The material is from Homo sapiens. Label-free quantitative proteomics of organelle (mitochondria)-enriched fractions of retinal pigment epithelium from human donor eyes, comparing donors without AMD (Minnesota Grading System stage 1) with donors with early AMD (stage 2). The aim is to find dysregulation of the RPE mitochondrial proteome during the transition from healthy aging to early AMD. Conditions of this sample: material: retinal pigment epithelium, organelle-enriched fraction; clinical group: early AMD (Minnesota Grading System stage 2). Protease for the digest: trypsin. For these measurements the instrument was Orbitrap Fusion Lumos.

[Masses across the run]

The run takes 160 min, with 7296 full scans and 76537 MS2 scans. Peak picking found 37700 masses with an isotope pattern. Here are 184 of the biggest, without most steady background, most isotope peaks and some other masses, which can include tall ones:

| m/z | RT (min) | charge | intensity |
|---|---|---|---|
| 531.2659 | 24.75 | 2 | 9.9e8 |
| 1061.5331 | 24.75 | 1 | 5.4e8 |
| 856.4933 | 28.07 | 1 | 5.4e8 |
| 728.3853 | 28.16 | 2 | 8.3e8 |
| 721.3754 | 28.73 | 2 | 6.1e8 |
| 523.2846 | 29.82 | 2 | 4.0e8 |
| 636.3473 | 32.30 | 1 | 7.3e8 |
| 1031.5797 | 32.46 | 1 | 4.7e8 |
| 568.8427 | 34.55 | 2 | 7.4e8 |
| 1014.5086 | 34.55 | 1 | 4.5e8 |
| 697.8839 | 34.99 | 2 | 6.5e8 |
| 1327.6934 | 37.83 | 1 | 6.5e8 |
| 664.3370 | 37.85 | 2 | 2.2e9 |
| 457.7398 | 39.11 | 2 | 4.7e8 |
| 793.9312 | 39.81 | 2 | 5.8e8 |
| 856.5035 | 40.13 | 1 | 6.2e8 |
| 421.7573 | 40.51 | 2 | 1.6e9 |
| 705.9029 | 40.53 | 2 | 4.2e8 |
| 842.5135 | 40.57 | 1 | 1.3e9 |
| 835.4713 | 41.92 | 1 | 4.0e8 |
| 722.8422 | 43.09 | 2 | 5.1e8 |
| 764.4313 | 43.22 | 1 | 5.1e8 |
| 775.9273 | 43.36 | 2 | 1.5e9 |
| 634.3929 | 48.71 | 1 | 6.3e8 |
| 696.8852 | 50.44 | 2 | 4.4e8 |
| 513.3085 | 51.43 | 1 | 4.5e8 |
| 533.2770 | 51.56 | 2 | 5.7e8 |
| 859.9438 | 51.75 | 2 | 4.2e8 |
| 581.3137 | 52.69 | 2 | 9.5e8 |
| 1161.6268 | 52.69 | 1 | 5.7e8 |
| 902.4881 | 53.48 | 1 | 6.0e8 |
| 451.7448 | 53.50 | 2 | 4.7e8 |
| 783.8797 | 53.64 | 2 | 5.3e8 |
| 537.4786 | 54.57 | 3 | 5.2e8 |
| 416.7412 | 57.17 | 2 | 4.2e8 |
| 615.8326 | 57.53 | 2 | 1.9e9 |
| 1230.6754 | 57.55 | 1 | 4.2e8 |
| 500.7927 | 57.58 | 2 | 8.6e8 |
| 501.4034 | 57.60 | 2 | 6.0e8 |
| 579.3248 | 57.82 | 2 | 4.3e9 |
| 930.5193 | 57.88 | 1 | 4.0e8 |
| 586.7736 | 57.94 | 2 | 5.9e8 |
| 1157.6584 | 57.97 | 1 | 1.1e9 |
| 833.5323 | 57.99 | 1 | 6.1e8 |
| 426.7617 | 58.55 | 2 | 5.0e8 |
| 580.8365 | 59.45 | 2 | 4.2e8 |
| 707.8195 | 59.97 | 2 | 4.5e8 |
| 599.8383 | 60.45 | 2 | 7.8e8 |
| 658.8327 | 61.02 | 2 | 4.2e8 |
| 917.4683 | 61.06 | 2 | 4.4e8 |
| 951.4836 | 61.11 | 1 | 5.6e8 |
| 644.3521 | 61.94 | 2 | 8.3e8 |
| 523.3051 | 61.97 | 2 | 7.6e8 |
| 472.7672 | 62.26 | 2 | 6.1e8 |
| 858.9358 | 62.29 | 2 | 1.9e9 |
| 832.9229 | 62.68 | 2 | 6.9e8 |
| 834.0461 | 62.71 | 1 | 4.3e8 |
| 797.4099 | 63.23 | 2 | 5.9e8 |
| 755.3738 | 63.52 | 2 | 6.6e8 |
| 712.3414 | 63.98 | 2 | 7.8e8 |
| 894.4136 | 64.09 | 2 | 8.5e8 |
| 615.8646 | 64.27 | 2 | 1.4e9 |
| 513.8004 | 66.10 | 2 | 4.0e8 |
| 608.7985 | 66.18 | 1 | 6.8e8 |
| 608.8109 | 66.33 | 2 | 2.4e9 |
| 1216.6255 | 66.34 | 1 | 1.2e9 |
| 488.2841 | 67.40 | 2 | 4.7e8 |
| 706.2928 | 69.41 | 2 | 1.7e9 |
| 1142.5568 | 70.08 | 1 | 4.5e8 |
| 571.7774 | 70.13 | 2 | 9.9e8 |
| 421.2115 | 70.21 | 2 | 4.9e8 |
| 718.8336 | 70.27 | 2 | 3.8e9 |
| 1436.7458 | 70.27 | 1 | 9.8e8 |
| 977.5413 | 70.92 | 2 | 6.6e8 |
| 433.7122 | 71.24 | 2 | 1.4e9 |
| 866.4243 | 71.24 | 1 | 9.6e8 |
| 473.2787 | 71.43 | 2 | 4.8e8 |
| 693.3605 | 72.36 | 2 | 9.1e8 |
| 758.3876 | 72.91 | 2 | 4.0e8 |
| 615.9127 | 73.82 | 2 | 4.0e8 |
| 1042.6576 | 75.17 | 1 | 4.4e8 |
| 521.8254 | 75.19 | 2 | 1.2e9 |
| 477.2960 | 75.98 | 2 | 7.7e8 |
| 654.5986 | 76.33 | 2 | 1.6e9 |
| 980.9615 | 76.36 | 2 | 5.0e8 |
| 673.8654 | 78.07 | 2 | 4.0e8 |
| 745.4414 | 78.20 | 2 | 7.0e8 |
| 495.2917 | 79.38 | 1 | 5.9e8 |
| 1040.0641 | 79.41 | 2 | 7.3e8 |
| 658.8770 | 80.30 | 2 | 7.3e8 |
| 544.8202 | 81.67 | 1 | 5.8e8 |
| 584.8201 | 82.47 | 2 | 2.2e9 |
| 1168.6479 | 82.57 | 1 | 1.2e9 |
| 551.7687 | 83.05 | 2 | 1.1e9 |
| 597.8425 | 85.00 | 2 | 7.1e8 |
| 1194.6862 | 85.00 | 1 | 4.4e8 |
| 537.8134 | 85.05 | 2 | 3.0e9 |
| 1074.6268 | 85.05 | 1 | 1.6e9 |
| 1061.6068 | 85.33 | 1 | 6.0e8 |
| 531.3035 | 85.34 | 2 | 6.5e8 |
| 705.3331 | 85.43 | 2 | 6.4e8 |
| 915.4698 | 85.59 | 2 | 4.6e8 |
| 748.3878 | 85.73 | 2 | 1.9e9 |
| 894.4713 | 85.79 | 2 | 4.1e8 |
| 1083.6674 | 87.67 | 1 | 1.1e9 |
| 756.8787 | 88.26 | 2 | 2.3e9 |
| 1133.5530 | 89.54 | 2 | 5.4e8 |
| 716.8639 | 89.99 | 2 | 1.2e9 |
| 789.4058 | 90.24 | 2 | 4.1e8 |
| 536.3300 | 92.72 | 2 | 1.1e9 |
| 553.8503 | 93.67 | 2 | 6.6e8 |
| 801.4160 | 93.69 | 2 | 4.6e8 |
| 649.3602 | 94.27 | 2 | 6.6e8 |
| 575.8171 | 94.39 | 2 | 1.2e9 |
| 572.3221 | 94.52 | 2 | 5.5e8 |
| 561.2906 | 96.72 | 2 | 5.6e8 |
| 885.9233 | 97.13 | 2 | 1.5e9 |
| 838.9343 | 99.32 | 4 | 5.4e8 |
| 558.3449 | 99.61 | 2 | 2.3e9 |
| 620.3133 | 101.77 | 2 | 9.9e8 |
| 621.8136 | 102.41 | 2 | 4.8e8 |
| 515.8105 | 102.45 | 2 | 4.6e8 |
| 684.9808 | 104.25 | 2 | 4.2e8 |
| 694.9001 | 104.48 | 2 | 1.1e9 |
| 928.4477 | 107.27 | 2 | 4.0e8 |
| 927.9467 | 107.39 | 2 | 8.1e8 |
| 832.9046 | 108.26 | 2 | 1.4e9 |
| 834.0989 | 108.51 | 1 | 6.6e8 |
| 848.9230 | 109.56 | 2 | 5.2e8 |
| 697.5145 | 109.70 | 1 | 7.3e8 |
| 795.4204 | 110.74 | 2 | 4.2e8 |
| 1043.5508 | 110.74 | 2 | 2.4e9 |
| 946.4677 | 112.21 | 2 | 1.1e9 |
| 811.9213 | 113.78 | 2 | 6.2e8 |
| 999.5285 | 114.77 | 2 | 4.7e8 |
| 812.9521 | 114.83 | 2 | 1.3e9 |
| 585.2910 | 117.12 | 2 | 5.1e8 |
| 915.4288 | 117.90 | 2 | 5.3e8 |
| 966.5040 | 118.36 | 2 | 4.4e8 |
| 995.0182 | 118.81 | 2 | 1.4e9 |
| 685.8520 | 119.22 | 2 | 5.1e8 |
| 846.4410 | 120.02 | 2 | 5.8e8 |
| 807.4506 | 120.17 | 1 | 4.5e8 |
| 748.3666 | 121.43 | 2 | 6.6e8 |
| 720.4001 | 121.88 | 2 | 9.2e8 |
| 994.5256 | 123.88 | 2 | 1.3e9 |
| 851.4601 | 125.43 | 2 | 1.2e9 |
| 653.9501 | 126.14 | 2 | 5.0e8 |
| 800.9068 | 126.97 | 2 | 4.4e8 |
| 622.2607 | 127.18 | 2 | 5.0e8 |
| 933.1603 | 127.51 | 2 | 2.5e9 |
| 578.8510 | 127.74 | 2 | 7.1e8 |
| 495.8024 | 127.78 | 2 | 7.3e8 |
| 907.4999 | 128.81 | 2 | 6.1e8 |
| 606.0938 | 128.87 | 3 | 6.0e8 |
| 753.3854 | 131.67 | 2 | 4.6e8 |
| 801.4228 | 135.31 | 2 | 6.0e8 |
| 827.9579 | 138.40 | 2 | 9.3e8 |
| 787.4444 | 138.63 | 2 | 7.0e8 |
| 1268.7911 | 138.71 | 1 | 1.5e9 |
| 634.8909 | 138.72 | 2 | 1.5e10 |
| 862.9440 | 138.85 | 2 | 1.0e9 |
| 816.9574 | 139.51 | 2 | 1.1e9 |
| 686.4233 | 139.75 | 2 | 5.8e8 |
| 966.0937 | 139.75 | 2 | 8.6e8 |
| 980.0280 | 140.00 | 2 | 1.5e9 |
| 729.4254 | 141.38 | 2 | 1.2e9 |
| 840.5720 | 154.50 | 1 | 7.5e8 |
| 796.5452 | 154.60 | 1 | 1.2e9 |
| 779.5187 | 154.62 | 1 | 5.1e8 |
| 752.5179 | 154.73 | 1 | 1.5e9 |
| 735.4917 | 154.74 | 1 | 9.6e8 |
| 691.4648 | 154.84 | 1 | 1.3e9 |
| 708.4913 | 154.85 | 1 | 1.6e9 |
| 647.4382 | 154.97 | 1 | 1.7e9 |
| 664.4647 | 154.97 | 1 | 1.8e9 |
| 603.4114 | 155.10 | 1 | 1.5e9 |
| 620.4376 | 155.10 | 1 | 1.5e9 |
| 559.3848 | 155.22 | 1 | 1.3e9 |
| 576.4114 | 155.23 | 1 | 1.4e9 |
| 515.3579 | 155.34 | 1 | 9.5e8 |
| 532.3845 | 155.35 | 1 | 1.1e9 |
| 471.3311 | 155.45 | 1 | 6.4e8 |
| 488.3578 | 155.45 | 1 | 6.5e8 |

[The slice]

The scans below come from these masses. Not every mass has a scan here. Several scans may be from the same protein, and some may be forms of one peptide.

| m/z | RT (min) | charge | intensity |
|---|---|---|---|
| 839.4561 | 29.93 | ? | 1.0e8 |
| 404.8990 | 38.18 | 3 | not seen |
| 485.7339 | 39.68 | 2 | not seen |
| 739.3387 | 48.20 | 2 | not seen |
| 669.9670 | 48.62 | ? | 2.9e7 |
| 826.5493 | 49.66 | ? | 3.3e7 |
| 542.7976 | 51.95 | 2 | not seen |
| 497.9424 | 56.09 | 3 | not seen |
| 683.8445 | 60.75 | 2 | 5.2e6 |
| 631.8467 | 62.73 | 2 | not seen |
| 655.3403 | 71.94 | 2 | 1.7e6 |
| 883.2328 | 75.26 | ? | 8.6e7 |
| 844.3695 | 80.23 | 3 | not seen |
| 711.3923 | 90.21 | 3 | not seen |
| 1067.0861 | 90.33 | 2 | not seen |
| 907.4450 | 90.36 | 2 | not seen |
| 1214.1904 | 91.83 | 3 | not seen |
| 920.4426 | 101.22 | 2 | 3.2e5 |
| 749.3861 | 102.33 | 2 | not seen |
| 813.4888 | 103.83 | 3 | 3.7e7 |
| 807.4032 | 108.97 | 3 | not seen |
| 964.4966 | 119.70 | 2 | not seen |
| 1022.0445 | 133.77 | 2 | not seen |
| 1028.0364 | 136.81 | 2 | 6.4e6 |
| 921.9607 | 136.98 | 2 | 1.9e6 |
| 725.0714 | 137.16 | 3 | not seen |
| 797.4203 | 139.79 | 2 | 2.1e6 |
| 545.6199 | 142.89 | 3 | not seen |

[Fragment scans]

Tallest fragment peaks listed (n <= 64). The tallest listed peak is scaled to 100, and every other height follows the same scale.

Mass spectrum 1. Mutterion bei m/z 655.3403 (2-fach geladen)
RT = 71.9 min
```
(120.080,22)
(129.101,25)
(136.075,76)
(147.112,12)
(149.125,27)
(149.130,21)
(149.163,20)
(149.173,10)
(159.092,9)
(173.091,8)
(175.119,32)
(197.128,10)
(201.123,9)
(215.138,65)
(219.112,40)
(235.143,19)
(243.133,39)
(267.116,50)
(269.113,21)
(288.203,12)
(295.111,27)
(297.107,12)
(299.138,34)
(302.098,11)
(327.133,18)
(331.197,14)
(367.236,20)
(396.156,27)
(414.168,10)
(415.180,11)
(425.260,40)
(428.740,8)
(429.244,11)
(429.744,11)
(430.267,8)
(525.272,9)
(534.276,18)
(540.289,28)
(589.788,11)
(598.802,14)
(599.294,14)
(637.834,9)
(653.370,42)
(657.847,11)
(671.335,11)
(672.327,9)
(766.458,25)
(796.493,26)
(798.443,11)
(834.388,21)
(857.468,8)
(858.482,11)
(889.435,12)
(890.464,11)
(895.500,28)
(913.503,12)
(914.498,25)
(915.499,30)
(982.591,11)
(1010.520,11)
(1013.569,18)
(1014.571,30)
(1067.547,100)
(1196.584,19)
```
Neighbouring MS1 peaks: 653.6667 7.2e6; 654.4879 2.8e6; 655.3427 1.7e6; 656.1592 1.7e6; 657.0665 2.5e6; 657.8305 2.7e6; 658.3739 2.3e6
Annotated peaks:
  175.119 y1
  215.138 a2
  243.133 b2
  288.203 y2
  302.098 internal EGD
  415.180 b4
  425.260 y3
  525.272 y9-H2O 2+
  534.276 y9 2+
  540.289 y4
  589.788 y10-H2O 2+
  598.802 y10 2+
  653.370 y5
  766.458 y6
  895.500 y7
  1010.520 y8
  1067.547 y9
  1196.584 y10
Proposed peptide: LEGDELLDHLR [99%]
Protein: 1-acylglycerol-3-phosphate O-acyltransferase PNPLA3 (PNPLA3, Q9NST1)

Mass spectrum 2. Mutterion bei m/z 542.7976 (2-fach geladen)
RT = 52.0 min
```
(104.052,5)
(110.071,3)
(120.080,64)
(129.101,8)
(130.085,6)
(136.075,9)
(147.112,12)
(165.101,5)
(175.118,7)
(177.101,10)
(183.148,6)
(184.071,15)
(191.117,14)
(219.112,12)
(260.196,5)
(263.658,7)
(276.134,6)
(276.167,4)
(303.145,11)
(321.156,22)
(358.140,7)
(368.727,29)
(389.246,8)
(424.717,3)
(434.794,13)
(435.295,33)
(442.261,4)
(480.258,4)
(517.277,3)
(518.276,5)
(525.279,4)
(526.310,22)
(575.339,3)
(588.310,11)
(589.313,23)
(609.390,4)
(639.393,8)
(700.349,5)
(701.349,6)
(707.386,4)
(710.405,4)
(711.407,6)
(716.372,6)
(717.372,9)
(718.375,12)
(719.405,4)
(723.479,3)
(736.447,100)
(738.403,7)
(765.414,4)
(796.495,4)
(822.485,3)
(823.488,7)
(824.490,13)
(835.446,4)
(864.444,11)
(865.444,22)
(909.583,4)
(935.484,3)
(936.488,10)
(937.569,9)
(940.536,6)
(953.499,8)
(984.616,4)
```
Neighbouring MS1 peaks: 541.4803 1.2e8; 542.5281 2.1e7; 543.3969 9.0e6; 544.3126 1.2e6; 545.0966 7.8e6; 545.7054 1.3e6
Annotated peaks:
  110.071 Imm-H
  120.080 Imm-F
  175.118 y1
  184.071 b3-H2O
  276.167 y2
  368.727 y6 2+
  389.246 y3
  442.261 y7 2+
  526.310 y4
  639.393 y5
  736.447 y6
  940.536 y8
Proposed peptide: GSGFPIHLTR [99%]
Protein: Cytochrome P450 7B1 (CYP7B1, O75881)

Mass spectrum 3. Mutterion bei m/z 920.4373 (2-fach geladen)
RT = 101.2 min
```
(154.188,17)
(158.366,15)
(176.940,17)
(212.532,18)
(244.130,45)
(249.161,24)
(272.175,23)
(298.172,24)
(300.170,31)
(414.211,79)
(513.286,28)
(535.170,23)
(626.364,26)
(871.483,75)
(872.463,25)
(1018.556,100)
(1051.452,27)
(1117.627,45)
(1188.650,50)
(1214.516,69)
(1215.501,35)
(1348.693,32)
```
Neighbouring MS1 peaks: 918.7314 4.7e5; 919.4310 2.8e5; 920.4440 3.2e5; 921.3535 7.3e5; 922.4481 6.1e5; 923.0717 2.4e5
Annotated peaks:
  244.130 y2
  272.175 a2
  300.170 b2
  414.211 b3
  513.286 b4
  626.364 b5
  1051.452 y8
  1214.516 y9
Proposed peptide: IWNVIYEENC(cam)FKPQ [90%]
Protein: ERO1-like protein alpha (ERO1A, Q96HE7)

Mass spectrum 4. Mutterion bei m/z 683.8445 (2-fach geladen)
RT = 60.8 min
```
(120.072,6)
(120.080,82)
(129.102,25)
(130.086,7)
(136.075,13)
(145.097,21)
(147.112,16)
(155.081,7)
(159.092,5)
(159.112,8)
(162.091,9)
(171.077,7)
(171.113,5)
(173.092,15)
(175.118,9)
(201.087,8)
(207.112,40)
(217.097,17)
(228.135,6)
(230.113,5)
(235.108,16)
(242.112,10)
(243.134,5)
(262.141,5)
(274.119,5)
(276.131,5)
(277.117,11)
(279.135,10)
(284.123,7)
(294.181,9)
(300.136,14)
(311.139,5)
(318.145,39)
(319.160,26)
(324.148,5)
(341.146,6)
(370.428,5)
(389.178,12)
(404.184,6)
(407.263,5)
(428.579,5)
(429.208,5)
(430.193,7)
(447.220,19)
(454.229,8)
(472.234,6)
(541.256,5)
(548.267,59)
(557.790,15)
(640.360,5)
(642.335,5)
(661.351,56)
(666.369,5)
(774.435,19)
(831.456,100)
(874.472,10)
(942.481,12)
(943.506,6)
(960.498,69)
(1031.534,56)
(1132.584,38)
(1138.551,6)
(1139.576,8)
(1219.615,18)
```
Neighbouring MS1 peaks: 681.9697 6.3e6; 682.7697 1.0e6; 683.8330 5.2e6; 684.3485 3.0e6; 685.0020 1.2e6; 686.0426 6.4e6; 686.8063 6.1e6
Annotated peaks:
  120.080 Imm-F
  129.102 y1-H2O
  130.086 y1-NH3
  145.097 internal TA-CO
  147.112 y1
  155.081 internal TA-H2O
  171.113 internal GL
  173.092 internal TA
  201.087 internal AE
  207.112 a2
  217.097 b2-H2O
  230.113 internal TQ
  235.108 b2
  262.141 y2
  318.145 b3-H2O
  319.160 y3
  389.178 b4-H2O
  429.208 y4-H2O
  430.193 y4-NH3
  447.220 y4
  548.267 y5
  557.790 y11-H2O 2+
  661.351 y6
  774.435 y7
  831.456 y8
  942.481 y9-H2O
  960.498 y9
  1031.534 y10
  1132.584 y11
  1219.615 y12
Proposed peptide: FSTAEGLLTQGDK [99%]
Protein: 3-keto-steroid reductase/17-beta-hydroxysteroid dehydrogenase 7 (HSD17B7, P56937)

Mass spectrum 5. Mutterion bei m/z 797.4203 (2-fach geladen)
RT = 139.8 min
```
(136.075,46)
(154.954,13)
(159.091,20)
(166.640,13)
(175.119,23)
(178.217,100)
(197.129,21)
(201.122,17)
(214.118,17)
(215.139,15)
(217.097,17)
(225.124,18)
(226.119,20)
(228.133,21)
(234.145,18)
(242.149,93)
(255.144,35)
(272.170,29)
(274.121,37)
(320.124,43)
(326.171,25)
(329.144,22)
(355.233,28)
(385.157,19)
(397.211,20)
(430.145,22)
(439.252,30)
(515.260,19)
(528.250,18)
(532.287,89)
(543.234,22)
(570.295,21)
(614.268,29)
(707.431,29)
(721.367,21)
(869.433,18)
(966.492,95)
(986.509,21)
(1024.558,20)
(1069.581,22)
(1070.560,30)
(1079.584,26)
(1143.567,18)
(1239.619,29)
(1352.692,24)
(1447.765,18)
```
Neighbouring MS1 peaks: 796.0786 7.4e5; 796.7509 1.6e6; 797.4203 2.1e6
Annotated peaks:
  136.075 Imm-Y
  225.124 b2-NH3
  234.145 y2
  242.149 b2
  355.233 b3
  397.211 y3
  439.252 internal PVLE
  515.260 b4
  528.250 y4
  570.295 internal PVLEM
  869.433 y7
  966.492 y8
  1079.584 y9
  1239.619 y10
  1352.692 y11
Proposed peptide: LQLC(cam)LPVLEMYSK [99%]
Protein: Exocyst complex component 6 (EXOC6, Q8TAG9)

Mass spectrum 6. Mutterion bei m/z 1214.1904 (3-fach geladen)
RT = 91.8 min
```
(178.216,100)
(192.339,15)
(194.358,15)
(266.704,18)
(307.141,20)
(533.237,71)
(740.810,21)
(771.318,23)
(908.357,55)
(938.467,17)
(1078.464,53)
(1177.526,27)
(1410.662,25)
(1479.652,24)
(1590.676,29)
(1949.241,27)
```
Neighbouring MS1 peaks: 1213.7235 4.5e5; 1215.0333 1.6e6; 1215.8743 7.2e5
Annotated peaks:
  307.141 y2
  533.237 y4
  908.357 y7
  1078.464 y9
  1177.526 y10
  1479.652 y13
  1590.676 y14-H2O
Proposed peptide: DQMVGSHMDLVDTC(cam)VGTSVETNSVGISC(cam)QPEC(cam)K [60%] / other [40%]
Protein: KN motif and ankyrin repeat domain-containing protein 1 (KANK1, Q14678), if the peptide is right

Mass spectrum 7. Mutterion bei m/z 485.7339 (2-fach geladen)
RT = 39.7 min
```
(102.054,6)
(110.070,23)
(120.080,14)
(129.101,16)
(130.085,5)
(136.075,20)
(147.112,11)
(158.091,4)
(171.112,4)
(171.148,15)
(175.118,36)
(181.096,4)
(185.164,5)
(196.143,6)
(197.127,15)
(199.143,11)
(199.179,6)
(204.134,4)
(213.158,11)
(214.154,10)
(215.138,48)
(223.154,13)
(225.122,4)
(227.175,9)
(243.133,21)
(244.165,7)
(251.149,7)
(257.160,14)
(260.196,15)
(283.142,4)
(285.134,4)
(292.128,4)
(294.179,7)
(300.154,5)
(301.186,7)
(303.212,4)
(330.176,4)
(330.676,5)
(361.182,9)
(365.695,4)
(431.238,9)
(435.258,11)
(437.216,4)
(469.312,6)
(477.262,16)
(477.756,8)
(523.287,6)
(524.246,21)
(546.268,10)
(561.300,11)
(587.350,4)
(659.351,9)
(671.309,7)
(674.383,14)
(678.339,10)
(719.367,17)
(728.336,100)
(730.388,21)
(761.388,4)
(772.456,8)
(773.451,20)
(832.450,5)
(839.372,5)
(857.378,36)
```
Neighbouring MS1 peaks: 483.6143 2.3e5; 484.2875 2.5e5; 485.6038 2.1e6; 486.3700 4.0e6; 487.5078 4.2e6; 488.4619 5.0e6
Annotated peaks:
  102.054 Imm-E
  120.080 Imm-F
  136.075 Imm-Y
  158.091 y1-NH3
  175.118 y1
  215.138 a2
  225.122 b2-H2O
  243.133 b2
  300.154 b3
  361.182 y3
  524.246 y4
  671.309 y5
  728.336 y6
  839.372 y7-H2O
  857.378 y7
Proposed peptide: LEGFYGER [99%]
Protein: Dedicator of cytokinesis protein 7 (DOCK7, Q96N67)
Apparently also in the isolation window: QLALDHFK [z=2] - y1 147.112, y2 294.179, y3 431.238, y4 546.268, y5 659.351, y6 730.388

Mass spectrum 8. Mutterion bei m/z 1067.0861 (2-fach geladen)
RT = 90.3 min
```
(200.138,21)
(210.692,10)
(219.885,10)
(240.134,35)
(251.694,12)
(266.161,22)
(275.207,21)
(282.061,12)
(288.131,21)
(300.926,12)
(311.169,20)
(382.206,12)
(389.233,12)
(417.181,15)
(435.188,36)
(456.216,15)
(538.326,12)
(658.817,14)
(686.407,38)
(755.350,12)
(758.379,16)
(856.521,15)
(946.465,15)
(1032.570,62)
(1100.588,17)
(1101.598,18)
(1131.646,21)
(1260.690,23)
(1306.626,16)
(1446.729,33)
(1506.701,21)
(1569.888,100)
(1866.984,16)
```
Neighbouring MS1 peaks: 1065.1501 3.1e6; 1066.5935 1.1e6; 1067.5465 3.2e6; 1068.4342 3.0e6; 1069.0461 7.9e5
Annotated peaks:
  275.207 y2
  288.131 b3-H2O
  417.181 b4-H2O
  435.188 b4
  538.326 internal PVIEV
  1032.570 y9
  1100.588 b10
  1101.598 b10 iso1
  1131.646 y10
  1260.690 y11
  1569.888 y14
Proposed peptide: FSAEKPVIEVPSMTILDKK at M+1 [90%]
Protein: Volume-regulated anion channel subunit LRRC8D (LRRC8D, Q7L1W4)

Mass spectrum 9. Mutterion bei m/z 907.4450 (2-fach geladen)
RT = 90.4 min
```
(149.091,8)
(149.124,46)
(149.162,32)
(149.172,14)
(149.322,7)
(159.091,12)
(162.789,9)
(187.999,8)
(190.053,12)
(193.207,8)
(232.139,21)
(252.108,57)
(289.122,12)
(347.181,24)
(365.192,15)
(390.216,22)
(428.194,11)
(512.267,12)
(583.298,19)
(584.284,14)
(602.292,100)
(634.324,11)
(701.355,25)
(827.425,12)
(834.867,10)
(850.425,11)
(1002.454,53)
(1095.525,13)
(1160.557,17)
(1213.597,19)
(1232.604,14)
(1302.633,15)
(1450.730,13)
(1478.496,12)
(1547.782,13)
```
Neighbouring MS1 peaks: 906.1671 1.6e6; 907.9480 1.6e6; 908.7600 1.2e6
Annotated peaks:
  159.091 Imm-W
  252.108 b2
  347.181 b3-H2O
  365.192 b3
  390.216 y3
  583.298 b5
  584.284 y5-H2O
  602.292 y5
  701.355 y6
  1095.525 b11-H2O
  1160.557 y11
  1302.633 y13
Proposed peptide: HNLFAAGDSSIVPDGWK [99%]
Protein: Zinc finger ZZ-type and EF-hand domain-containing protein 1 (ZZEF1, O43149)

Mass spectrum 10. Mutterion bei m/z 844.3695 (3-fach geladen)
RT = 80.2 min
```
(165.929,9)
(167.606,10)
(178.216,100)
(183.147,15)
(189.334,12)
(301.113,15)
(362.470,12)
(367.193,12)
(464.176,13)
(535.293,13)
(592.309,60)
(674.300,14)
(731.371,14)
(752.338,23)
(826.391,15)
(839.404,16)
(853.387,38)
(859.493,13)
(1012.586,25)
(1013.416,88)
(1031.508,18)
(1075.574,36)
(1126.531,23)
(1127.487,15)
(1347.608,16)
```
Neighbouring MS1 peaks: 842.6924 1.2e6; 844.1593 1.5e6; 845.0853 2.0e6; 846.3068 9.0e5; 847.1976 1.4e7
Annotated peaks:
  301.113 internal N(deam)GQ
  367.193 y3
  464.176 internal N(deam)GQY
  592.309 y5
  752.338 y6
  853.387 y7
  1013.416 y8
Proposed peptide: GALC(cam)DTNPLN(deam)GQYIC(cam)TC(cam)PQGYK [45%] / GALC(cam)DTN(deam)PLNGQYIC(cam)TC(cam)PQGYK [10%] / other [45%]
Protein: Neurogenic locus notch homolog protein 2 (NOTCH2, Q04721), if the peptide is right

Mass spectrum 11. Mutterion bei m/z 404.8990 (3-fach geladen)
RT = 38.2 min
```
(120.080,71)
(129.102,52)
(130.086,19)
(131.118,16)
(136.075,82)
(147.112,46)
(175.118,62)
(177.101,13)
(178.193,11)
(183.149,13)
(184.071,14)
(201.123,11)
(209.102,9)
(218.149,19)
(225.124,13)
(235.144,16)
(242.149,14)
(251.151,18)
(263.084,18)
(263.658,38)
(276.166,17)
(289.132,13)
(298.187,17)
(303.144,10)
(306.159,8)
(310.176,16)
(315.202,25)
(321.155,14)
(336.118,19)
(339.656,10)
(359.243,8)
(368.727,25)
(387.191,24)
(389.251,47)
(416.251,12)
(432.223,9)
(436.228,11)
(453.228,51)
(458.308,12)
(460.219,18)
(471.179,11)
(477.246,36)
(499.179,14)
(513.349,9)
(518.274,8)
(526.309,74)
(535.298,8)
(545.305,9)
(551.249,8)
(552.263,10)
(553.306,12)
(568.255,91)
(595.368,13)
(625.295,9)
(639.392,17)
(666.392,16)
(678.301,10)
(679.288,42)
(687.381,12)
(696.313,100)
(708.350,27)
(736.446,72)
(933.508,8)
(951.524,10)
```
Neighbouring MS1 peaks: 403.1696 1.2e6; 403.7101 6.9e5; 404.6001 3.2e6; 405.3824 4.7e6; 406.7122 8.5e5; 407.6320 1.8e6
Relative to scan 2, the neutral mass is about 128.09 Da heavier. Shared peaks include scan 2's y1, y2, y3, y4, y5, y6 and y6 2+.
Annotated peaks:
  120.080 Imm-F
  175.118 y1
  263.658 y4 2+
  276.166 y2
  368.727 y6 2+
  389.251 y3
  460.219 b5-NH3
  477.246 b5
  526.309 y4
  639.392 y5
  687.381 b7
  736.446 y6
Proposed peptide: KGSGFPIHLTR [99%]
Protein: Cytochrome P450 7B1 (CYP7B1, O75881)

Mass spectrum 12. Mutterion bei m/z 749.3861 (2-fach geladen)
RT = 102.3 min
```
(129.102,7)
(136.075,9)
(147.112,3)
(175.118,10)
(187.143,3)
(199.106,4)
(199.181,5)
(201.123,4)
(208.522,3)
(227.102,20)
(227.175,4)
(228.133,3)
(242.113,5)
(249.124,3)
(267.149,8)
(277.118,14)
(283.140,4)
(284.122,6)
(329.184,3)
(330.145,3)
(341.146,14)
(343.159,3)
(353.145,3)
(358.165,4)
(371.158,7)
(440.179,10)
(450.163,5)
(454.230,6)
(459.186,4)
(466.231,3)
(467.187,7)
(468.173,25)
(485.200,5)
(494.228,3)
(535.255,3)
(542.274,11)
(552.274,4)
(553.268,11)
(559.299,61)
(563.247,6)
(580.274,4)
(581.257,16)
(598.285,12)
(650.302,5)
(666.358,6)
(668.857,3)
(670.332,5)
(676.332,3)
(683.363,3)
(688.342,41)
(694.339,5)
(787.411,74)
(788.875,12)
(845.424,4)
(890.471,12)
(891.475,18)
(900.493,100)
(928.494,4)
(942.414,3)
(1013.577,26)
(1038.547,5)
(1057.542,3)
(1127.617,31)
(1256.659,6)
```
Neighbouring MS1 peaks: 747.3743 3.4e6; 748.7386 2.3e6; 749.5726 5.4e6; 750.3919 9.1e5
Annotated peaks:
  175.118 y1
  199.106 internal PE-CO
  199.181 internal LL-CO
  227.102 internal PE
  227.175 internal LL
  228.133 internal NL
  242.113 b3
  284.122 internal GPE
  341.146 internal PEN
  343.159 a4
  353.145 b4-H2O
  371.158 b4
  454.230 internal PENL
  467.187 b5-H2O
  468.173 b5-NH3
  485.200 b5
  542.274 y4-NH3
  559.299 y4
  580.274 b6-H2O
  581.257 b6-NH3
  598.285 b6
  668.857 y11-NH3 2+
  670.332 y5-H2O
  688.342 y5
  694.339 b7-NH3
  787.411 y6
  900.493 y7
  1013.577 y8
  1127.617 y9
  1256.659 y10
Proposed peptide: SGPENLLVEPWTR [99%]
Protein: Zinc finger ZZ-type and EF-hand domain-containing protein 1 (ZZEF1, O43149)

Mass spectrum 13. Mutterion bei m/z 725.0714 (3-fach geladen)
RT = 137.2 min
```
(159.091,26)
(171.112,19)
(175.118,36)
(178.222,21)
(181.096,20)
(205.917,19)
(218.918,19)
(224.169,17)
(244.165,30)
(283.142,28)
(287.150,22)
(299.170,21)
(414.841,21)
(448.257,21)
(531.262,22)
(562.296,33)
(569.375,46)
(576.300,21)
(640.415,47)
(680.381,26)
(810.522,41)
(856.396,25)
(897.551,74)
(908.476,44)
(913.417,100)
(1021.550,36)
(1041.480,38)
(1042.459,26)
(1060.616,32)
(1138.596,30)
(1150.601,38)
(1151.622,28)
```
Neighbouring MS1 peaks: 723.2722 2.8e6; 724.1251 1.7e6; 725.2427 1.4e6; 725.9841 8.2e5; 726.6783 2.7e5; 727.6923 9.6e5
Annotated peaks:
  175.118 y1
  531.262 b4
  569.375 y5
  640.415 y6
  810.522 y8
  897.551 y9
  1021.550 y19-H2O 2+
  1060.616 y10
Proposed peptide: IC(cam)KEEGVLALYSGIAPALLR [90%]
Protein: Brain mitochondrial carrier protein 1 (SLC25A14, O95258)

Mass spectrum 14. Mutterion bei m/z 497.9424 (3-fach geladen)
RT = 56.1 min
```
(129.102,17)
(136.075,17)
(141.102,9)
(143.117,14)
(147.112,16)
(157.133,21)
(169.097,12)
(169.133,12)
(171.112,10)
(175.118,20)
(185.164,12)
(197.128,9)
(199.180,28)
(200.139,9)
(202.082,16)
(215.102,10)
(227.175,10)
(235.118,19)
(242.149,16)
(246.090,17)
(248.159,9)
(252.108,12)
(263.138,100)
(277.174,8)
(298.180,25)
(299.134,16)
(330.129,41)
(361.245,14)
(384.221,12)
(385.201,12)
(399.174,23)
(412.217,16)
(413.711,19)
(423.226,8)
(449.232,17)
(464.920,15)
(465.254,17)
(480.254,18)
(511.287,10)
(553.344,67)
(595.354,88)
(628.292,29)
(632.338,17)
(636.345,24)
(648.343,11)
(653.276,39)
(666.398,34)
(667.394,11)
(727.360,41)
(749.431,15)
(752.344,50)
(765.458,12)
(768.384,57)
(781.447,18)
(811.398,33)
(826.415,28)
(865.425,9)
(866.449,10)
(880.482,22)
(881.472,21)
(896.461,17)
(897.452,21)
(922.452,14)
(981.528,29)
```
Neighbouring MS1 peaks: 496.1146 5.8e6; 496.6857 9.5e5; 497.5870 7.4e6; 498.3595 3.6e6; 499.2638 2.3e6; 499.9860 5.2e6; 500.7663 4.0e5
Annotated peaks:
  129.102 y1-H2O
  147.112 y1
  169.133 a2
  197.128 b2
  248.159 y2
  298.180 y5 2+
  299.134 internal PSN
  361.245 y3
  412.217 internal PSNI
  464.920 y13 3+
  465.254 y13 3+ iso1
  511.287 b5
  595.354 y5
  628.292 internal PSNITD
  648.343 y12 2+
  666.398 y6
  727.360 b7
  765.458 y7
  826.415 b8
  880.482 y8
  897.452 b9
  981.528 y9
Proposed peptide: VPSNITDVAPHLTK [99%]
Protein: Volume-regulated anion channel subunit LRRC8D (LRRC8D, Q7L1W4)
Apparently also in the isolation window: AGLVDDFEK [z=2] - b3 242.149, y5 653.276, y6 752.344, y7 865.425, y8 922.452

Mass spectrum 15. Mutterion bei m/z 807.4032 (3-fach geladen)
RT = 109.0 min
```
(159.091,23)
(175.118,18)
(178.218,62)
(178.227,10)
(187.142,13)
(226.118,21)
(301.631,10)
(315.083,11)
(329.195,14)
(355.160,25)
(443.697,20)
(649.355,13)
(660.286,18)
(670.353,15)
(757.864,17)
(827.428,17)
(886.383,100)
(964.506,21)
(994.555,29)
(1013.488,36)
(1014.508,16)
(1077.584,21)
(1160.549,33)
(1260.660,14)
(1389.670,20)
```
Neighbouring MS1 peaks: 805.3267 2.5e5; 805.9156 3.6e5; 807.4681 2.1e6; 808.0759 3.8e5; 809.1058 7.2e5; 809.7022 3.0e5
Annotated peaks:
  159.091 Imm-W
  175.118 y1
  187.142 a2
  329.195 y3
  443.697 y8 2+
  660.286 y6
  886.383 y8
  964.506 b9
  1077.584 b10
Proposed peptide: TLSPVHTDLLWASLPEC(cam)GNPGR [90%]
Protein: NACHT domain- and WD repeat-containing protein 1 (NWD1, Q149M9)

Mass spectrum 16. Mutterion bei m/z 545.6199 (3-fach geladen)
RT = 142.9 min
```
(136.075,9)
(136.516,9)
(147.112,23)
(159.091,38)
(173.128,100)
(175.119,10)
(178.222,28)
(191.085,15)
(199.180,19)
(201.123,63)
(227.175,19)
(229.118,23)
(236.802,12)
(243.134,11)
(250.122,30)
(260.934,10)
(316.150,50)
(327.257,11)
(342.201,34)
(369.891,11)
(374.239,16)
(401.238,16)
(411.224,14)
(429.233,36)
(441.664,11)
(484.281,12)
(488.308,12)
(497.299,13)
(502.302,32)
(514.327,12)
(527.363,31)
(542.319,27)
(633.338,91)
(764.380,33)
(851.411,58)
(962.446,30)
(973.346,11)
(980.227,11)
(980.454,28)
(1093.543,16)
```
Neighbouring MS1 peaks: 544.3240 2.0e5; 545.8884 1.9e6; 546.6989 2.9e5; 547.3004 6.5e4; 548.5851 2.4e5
Annotated peaks:
  147.112 y1
  173.128 a2
  199.180 internal IL-CO
  201.123 b2
  227.175 internal IL
  229.118 internal LD
  243.134 internal LE
  316.150 b3
  342.201 internal LDI
  374.239 y3
  401.238 a4
  411.224 b4-H2O
  429.233 b4
  502.302 y4
  514.327 a5
  542.319 b5
  633.338 y5
  764.380 y6
  851.411 y7
  962.446 y8-H2O
  980.454 y8
  1093.543 y9
Proposed peptide: SLDILLESMMQNLK [99%]
Protein: Cytochrome P450 7B1 (CYP7B1, O75881)

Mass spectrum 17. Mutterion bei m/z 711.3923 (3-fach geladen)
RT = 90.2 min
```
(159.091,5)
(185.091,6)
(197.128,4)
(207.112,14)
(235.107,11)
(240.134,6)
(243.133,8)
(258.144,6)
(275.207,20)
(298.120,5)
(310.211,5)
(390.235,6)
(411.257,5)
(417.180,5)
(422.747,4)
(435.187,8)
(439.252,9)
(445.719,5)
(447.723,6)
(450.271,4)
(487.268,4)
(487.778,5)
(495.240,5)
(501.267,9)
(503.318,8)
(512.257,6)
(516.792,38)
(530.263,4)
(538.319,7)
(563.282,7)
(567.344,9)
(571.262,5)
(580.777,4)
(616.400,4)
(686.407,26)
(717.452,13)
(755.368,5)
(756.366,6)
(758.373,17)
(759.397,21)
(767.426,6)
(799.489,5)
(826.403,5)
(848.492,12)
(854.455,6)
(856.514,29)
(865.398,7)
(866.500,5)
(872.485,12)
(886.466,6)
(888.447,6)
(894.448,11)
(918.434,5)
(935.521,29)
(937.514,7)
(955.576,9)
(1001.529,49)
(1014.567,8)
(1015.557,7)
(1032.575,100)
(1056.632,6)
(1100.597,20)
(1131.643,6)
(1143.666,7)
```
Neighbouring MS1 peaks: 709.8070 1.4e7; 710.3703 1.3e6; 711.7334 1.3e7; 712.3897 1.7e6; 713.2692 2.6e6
Annotated peaks:
  185.091 internal PS
  197.128 internal PV
  207.112 a2
  235.107 b2
  240.134 internal EK-H2O
  243.133 internal IE
  258.144 internal EK
  275.207 y2
  310.211 internal PVI
  390.235 y3
  417.180 b4-H2O
  435.187 b4
  439.252 internal PVIE
  501.267 b9 2+
  503.318 y4
  516.792 y9 2+
  530.263 internal PSMTI
  538.319 internal PVIEV
  563.282 b5
  616.400 y5
  717.452 y6
  759.397 b7
  848.492 y7
  872.485 b8
  935.521 y8
  1001.529 b9
  1014.567 y9-H2O
  1032.575 y9
  1100.597 b10
  1131.643 y10
Proposed peptide: FSAEKPVIEVPSMTILDKK [99%]
Protein: Volume-regulated anion channel subunit LRRC8D (LRRC8D, Q7L1W4)
Apparently also in the isolation window: HKGGPMFYASTVGLPTVLEK [z=3] - y6 686.407, b7 755.368, y7 799.489, y8 856.514, b8 918.434, y9 955.576, y10 1056.632, y11 1143.666

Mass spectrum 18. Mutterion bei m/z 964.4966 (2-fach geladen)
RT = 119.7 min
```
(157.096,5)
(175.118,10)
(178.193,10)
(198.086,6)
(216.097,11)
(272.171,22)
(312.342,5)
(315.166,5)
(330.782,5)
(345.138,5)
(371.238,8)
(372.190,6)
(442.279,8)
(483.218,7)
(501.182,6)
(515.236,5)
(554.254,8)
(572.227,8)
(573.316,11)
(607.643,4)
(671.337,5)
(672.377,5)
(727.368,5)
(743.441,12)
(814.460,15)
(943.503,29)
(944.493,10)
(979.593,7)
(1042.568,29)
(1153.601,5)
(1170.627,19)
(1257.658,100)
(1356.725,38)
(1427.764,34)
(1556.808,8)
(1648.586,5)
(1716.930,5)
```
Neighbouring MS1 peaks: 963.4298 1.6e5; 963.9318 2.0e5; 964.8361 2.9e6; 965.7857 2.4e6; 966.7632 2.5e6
Annotated peaks:
  157.096 b2
  175.118 y1
  198.086 internal NT-H2O
  216.097 internal NT
  272.171 y2
  315.166 internal VNT
  345.138 internal NTE
  371.238 y3
  372.190 b4
  442.279 y4
  483.218 b5-H2O
  554.254 b6-H2O
  573.316 y5
  671.337 b7
  672.377 y6
  814.460 y8
  943.503 y9
  1042.568 y10
  1153.601 y11-NH3
  1170.627 y11
  1257.658 y12
  1356.725 y13
  1427.764 y14
  1556.808 y15
Proposed peptide: GVNTEAVSQVEAAVMAVPR [99%]
Protein: KN motif and ankyrin repeat domain-containing protein 1 (KANK1, Q14678)

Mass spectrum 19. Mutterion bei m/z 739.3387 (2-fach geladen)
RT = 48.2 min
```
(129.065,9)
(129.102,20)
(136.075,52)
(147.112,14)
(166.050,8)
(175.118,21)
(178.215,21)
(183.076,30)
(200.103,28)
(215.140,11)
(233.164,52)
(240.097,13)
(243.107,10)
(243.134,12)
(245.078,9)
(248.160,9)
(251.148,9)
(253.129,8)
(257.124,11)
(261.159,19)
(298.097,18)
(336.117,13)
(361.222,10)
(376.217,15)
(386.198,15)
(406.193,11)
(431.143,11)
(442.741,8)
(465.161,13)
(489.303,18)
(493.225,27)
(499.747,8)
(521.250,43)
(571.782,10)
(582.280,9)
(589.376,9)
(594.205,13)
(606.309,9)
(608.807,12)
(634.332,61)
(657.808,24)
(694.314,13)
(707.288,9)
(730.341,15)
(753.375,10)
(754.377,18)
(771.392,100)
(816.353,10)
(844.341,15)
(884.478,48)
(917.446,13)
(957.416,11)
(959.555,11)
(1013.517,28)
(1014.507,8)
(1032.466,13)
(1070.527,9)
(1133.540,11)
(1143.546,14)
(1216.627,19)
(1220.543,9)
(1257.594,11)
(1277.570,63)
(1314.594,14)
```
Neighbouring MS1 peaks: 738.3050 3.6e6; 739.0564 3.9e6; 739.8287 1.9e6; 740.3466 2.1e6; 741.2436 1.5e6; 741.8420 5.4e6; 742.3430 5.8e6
Annotated peaks:
  136.075 Imm-Y
  175.118 y1
  215.140 internal EL-CO
  243.134 internal EL
  245.078 internal DE
  251.148 internal LH
  336.117 b3
  361.222 y3
  386.198 y6 2+
  431.143 internal GDEE
  442.741 y7 2+
  465.161 b4
  521.250 y4
  571.782 y9 2+
  594.205 b5
  634.332 y5
  657.808 y11 2+
  707.288 b6
  730.341 parent-H2O 2+
  753.375 y6-H2O
  754.377 y6-NH3
  771.392 y6
  816.353 a7
  844.341 b7
  884.478 y7
  957.416 b8
  1013.517 y8
  1257.594 y10
  1314.594 y11
Proposed peptide: YGDEELHLC(cam)VSR [99%]
Protein: Insulin receptor (INSR, P06213)
Apparently also in the isolation window: AQGSTDYFLSSGDK [z=2] - y1 147.112, b2 200.103, b3 257.124, y4 406.193, y5 493.225, y6 606.309

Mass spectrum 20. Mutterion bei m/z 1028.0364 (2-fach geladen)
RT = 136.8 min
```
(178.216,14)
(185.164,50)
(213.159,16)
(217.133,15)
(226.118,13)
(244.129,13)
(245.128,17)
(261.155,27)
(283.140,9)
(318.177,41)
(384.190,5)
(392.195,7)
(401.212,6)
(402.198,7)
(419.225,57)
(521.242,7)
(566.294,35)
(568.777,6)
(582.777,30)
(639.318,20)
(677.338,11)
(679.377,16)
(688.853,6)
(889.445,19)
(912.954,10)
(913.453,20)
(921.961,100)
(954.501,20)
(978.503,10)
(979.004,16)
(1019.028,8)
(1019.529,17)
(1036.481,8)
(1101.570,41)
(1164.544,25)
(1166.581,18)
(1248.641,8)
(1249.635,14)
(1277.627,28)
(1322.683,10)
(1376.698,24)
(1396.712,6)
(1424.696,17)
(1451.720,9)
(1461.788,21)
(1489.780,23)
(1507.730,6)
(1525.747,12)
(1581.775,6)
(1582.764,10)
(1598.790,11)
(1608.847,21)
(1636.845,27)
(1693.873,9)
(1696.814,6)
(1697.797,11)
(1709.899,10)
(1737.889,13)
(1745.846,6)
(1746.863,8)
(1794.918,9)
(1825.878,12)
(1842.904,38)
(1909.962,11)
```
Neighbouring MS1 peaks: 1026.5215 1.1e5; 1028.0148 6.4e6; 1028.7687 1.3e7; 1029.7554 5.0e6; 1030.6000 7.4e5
Annotated peaks:
  185.164 a2
  213.159 b2
  217.133 internal PF-CO
  244.129 y2-NH3
  245.128 internal PF
  261.155 y2
  318.177 y3
  392.195 internal PFF
  401.212 y4-H2O
  402.198 y4-NH3
  419.225 y4
  521.242 internal PFFE
  566.294 y5
  677.338 internal PFFER
  679.377 y6
  688.853 b11 2+
  889.445 b15-NH3 2+
  912.954 y15-H2O 2+
  913.453 y15-NH3 2+
  921.961 y15 2+
  954.501 y8
  978.503 y16 2+
  979.004 y16 2+ iso1
  1019.028 parent-H2O 2+
  1019.529 parent-NH3 2+
  1101.570 b9
  1166.581 y10
  1248.641 b10
  1322.683 y11
  1376.698 b11
  1451.720 y12
  1461.788 a12
  1489.780 b12
  1581.775 y13-NH3
  1582.764 y13-NH3 iso1
  1598.790 y13
  1608.847 a13
  1636.845 b13
  1709.899 a14
  1737.889 b14
  1794.918 b15
  1825.878 y15-NH3
  1842.904 y15
Proposed peptide: VLPFFERPDFQLFTGNK [99%]
Protein: ERO1-like protein alpha (ERO1A, Q96HE7)

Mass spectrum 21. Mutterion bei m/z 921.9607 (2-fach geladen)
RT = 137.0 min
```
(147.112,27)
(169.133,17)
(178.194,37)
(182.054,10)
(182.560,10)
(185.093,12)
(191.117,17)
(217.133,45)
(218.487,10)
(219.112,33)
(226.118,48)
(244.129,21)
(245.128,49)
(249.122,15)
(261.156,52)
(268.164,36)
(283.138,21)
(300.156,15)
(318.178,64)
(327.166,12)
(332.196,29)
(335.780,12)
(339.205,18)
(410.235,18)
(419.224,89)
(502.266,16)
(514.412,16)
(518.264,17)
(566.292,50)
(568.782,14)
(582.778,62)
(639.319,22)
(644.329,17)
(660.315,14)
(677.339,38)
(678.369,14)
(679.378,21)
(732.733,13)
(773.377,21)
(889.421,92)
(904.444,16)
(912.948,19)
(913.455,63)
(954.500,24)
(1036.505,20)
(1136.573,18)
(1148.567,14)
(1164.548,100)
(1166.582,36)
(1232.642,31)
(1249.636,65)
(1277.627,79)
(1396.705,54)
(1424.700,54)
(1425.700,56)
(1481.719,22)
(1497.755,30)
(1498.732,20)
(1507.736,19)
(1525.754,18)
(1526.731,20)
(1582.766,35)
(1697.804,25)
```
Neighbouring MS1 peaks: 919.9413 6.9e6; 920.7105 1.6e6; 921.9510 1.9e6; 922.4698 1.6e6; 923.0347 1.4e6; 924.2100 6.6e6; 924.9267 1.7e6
Compared with scan 20, the neutral mass is about 212.15 Da lighter. Recurring here: scan 20's y2, y3, y4, y5, y6, y8 and y10. Shifted by that mass, divided by the ion's charge: scan 20's b9 to 889.421 (b7 here), b11 to 1164.548 (b9 here), b11 2+ to 582.778 (b9 2+ here), b12 to 1277.627 (b10 here), b13 to 1424.700 (b11 here).
Annotated peaks:
  147.112 y1
  217.133 a2
  244.129 y2-NH3
  245.128 b2
  249.122 internal FT
  261.156 y2
  318.178 y3
  419.224 y4
  566.292 y5
  582.778 b9 2+
  639.319 b10 2+
  660.315 b5-NH3
  677.339 b5
  679.378 y6
  889.421 b7
  912.948 parent-H2O 2+
  913.455 parent-NH3 2+
  954.500 y8
  1148.567 y10-H2O
  1164.548 b9
  1166.582 y10
  1249.636 a10
  1277.627 b10
  1396.705 a11
  1424.700 b11
  1425.700 b11 iso1
  1497.755 a12
  1507.736 b12-H2O
  1525.754 b12
  1582.766 b13
Proposed peptide: PFFERPDFQLFTGNK [99%]
Protein: ERO1-like protein alpha (ERO1A, Q96HE7)

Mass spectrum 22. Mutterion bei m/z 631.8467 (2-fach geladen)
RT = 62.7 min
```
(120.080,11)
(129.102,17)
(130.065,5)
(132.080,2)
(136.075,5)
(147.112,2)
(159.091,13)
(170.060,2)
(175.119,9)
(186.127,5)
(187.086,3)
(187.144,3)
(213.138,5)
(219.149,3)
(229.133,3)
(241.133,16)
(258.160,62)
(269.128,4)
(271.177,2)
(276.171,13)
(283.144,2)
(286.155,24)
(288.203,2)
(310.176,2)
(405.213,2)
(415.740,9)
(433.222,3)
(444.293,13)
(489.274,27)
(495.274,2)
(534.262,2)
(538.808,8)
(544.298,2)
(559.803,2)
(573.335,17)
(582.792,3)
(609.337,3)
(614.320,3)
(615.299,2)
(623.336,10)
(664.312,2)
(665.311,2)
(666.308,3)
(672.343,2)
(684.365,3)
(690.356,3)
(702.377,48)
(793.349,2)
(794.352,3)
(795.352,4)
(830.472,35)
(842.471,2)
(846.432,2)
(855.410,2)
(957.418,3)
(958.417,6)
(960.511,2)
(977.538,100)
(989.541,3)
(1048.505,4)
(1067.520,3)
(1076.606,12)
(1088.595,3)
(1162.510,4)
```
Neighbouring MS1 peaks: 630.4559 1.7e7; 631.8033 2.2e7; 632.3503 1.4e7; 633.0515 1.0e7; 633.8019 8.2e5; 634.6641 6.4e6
Annotated peaks:
  120.080 Imm-F
  159.091 Imm-W
  175.119 y1
  258.160 a2
  271.177 y2-NH3
  276.171 internal FK
  286.155 b2
  288.203 y2
  405.213 internal FKE
  415.740 y7 2+
  433.222 b3
  444.293 y4
  489.274 y8 2+
  538.808 y9 2+
  573.335 y5
  623.336 parent-NH3 2+
  672.343 b5-H2O
  684.365 y6-H2O
  690.356 b5
  702.377 y6
  830.472 y7
  960.511 y8-NH3
  977.538 y8
  1076.606 y9
Proposed peptide: WVFKEEGVLR [99%]
Protein: Dolichyl-diphosphooligosaccharide--protein glycosyltransferase 48 kDa subunit (DDOST, P39656)

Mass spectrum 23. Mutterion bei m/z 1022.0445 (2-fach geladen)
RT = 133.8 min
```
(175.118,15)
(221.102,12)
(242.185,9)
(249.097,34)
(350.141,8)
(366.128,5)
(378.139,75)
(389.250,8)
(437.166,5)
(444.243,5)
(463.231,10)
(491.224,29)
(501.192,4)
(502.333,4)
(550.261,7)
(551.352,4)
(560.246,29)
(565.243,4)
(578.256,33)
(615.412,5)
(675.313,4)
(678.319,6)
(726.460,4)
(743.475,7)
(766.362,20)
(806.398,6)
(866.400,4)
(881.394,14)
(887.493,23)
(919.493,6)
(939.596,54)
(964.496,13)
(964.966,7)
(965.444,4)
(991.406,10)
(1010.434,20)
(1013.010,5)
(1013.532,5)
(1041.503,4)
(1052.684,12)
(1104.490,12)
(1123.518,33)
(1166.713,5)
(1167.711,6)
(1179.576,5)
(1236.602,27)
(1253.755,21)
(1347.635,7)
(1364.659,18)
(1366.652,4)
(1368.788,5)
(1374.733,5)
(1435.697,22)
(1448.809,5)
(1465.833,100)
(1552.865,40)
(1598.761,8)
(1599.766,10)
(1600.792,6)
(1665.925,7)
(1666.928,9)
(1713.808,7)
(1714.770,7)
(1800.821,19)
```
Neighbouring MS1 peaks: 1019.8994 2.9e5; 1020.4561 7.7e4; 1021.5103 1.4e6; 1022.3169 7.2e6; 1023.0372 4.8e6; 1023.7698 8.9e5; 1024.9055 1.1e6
Annotated peaks:
  175.118 y1
  221.102 a2
  249.097 b2
  350.141 a3
  378.139 b3
  389.250 y3
  463.231 a4
  491.224 b4
  502.333 y4
  550.261 a5
  551.352 internal PVQLL
  560.246 b5-H2O
  578.256 b5
  615.412 y5
  675.313 b6
  743.475 y6
  939.596 y8
  991.406 b9
  1013.532 parent-NH3 2+
  1052.684 y9
  1104.490 b10
  1166.713 y10
  1167.711 y10 iso1
  1253.755 y11
  1368.788 y12
  1448.809 y13-NH3
  1465.833 y13
  1552.865 y14
Proposed peptide: (pyro)-QHELSPDSNLPVQLLTIR [99%]
Protein: E3 ubiquitin-protein ligase TM129 (TMEM129, A0AVI4)

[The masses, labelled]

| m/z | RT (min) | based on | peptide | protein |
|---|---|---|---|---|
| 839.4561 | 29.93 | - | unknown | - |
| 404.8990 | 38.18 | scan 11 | KGSGFPIHLTR | CYP7B1 |
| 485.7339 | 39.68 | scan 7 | LEGFYGER | DOCK7 |
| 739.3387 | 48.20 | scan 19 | YGDEELHLC(cam)VSR | INSR |
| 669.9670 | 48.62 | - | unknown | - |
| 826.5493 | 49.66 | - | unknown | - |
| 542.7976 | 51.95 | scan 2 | GSGFPIHLTR | CYP7B1 |
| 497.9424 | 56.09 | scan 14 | VPSNITDVAPHLTK | LRRC8D |
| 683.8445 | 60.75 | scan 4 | FSTAEGLLTQGDK | HSD17B7 |
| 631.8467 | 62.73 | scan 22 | WVFKEEGVLR | DDOST |
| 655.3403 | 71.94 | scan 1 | LEGDELLDHLR | PNPLA3 |
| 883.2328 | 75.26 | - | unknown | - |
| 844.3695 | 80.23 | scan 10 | GALC(cam)DTNPLN(deam)GQYIC(cam)TC(cam)PQGYK (only a guess) | NOTCH2, if the peptide is right |
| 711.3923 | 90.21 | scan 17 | FSAEKPVIEVPSMTILDKK | LRRC8D |
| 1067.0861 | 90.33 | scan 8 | FSAEKPVIEVPSMTILDKK at M+1 | LRRC8D |
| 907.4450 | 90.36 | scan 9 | HNLFAAGDSSIVPDGWK | ZZEF1 |
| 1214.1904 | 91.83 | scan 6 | DQMVGSHMDLVDTC(cam)VGTSVETNSVGISC(cam)QPEC(cam)K (uncertain) | KANK1, if the peptide is right |
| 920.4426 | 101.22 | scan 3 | IWNVIYEENC(cam)FKPQ | ERO1A |
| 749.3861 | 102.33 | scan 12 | SGPENLLVEPWTR | ZZEF1 |
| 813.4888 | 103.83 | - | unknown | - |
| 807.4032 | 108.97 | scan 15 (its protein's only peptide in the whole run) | TLSPVHTDLLWASLPEC(cam)GNPGR | NWD1 (rests on one peptide) |
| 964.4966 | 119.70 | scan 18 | GVNTEAVSQVEAAVMAVPR | KANK1 |
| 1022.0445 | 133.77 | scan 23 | (pyro)-QHELSPDSNLPVQLLTIR | TMEM129 |
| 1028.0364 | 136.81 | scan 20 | VLPFFERPDFQLFTGNK | ERO1A |
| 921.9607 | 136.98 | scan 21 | PFFERPDFQLFTGNK | ERO1A |
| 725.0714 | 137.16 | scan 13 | IC(cam)KEEGVLALYSGIAPALLR | SLC25A14 |
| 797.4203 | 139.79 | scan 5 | LQLC(cam)LPVLEMYSK | EXOC6 |
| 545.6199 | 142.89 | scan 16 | SLDILLESMMQNLK | CYP7B1 |

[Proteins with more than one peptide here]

- Scans 2, 11 and 16: 3 peptides of Cytochrome P450 7B1 (CYP7B1, O75881). These scans cover residues 149-162 and 333-343 of its 506 residues.
- Scans 3, 20 and 21: 3 peptides of ERO1-like protein alpha (ERO1A, Q96HE7). These scans cover residues 199-212 and 318-334 of its 468 residues.
- Scans 8, 14 and 17: 2 peptides of Volume-regulated anion channel subunit LRRC8D (LRRC8D, Q7L1W4). These scans cover residues 261-279 and 602-615 of its 858 residues.
- Scans 9 and 12: 2 peptides of Zinc finger ZZ-type and EF-hand domain-containing protein 1 (ZZEF1, O43149). These scans cover residues 544-556 and 2164-2180 of its 2961 residues.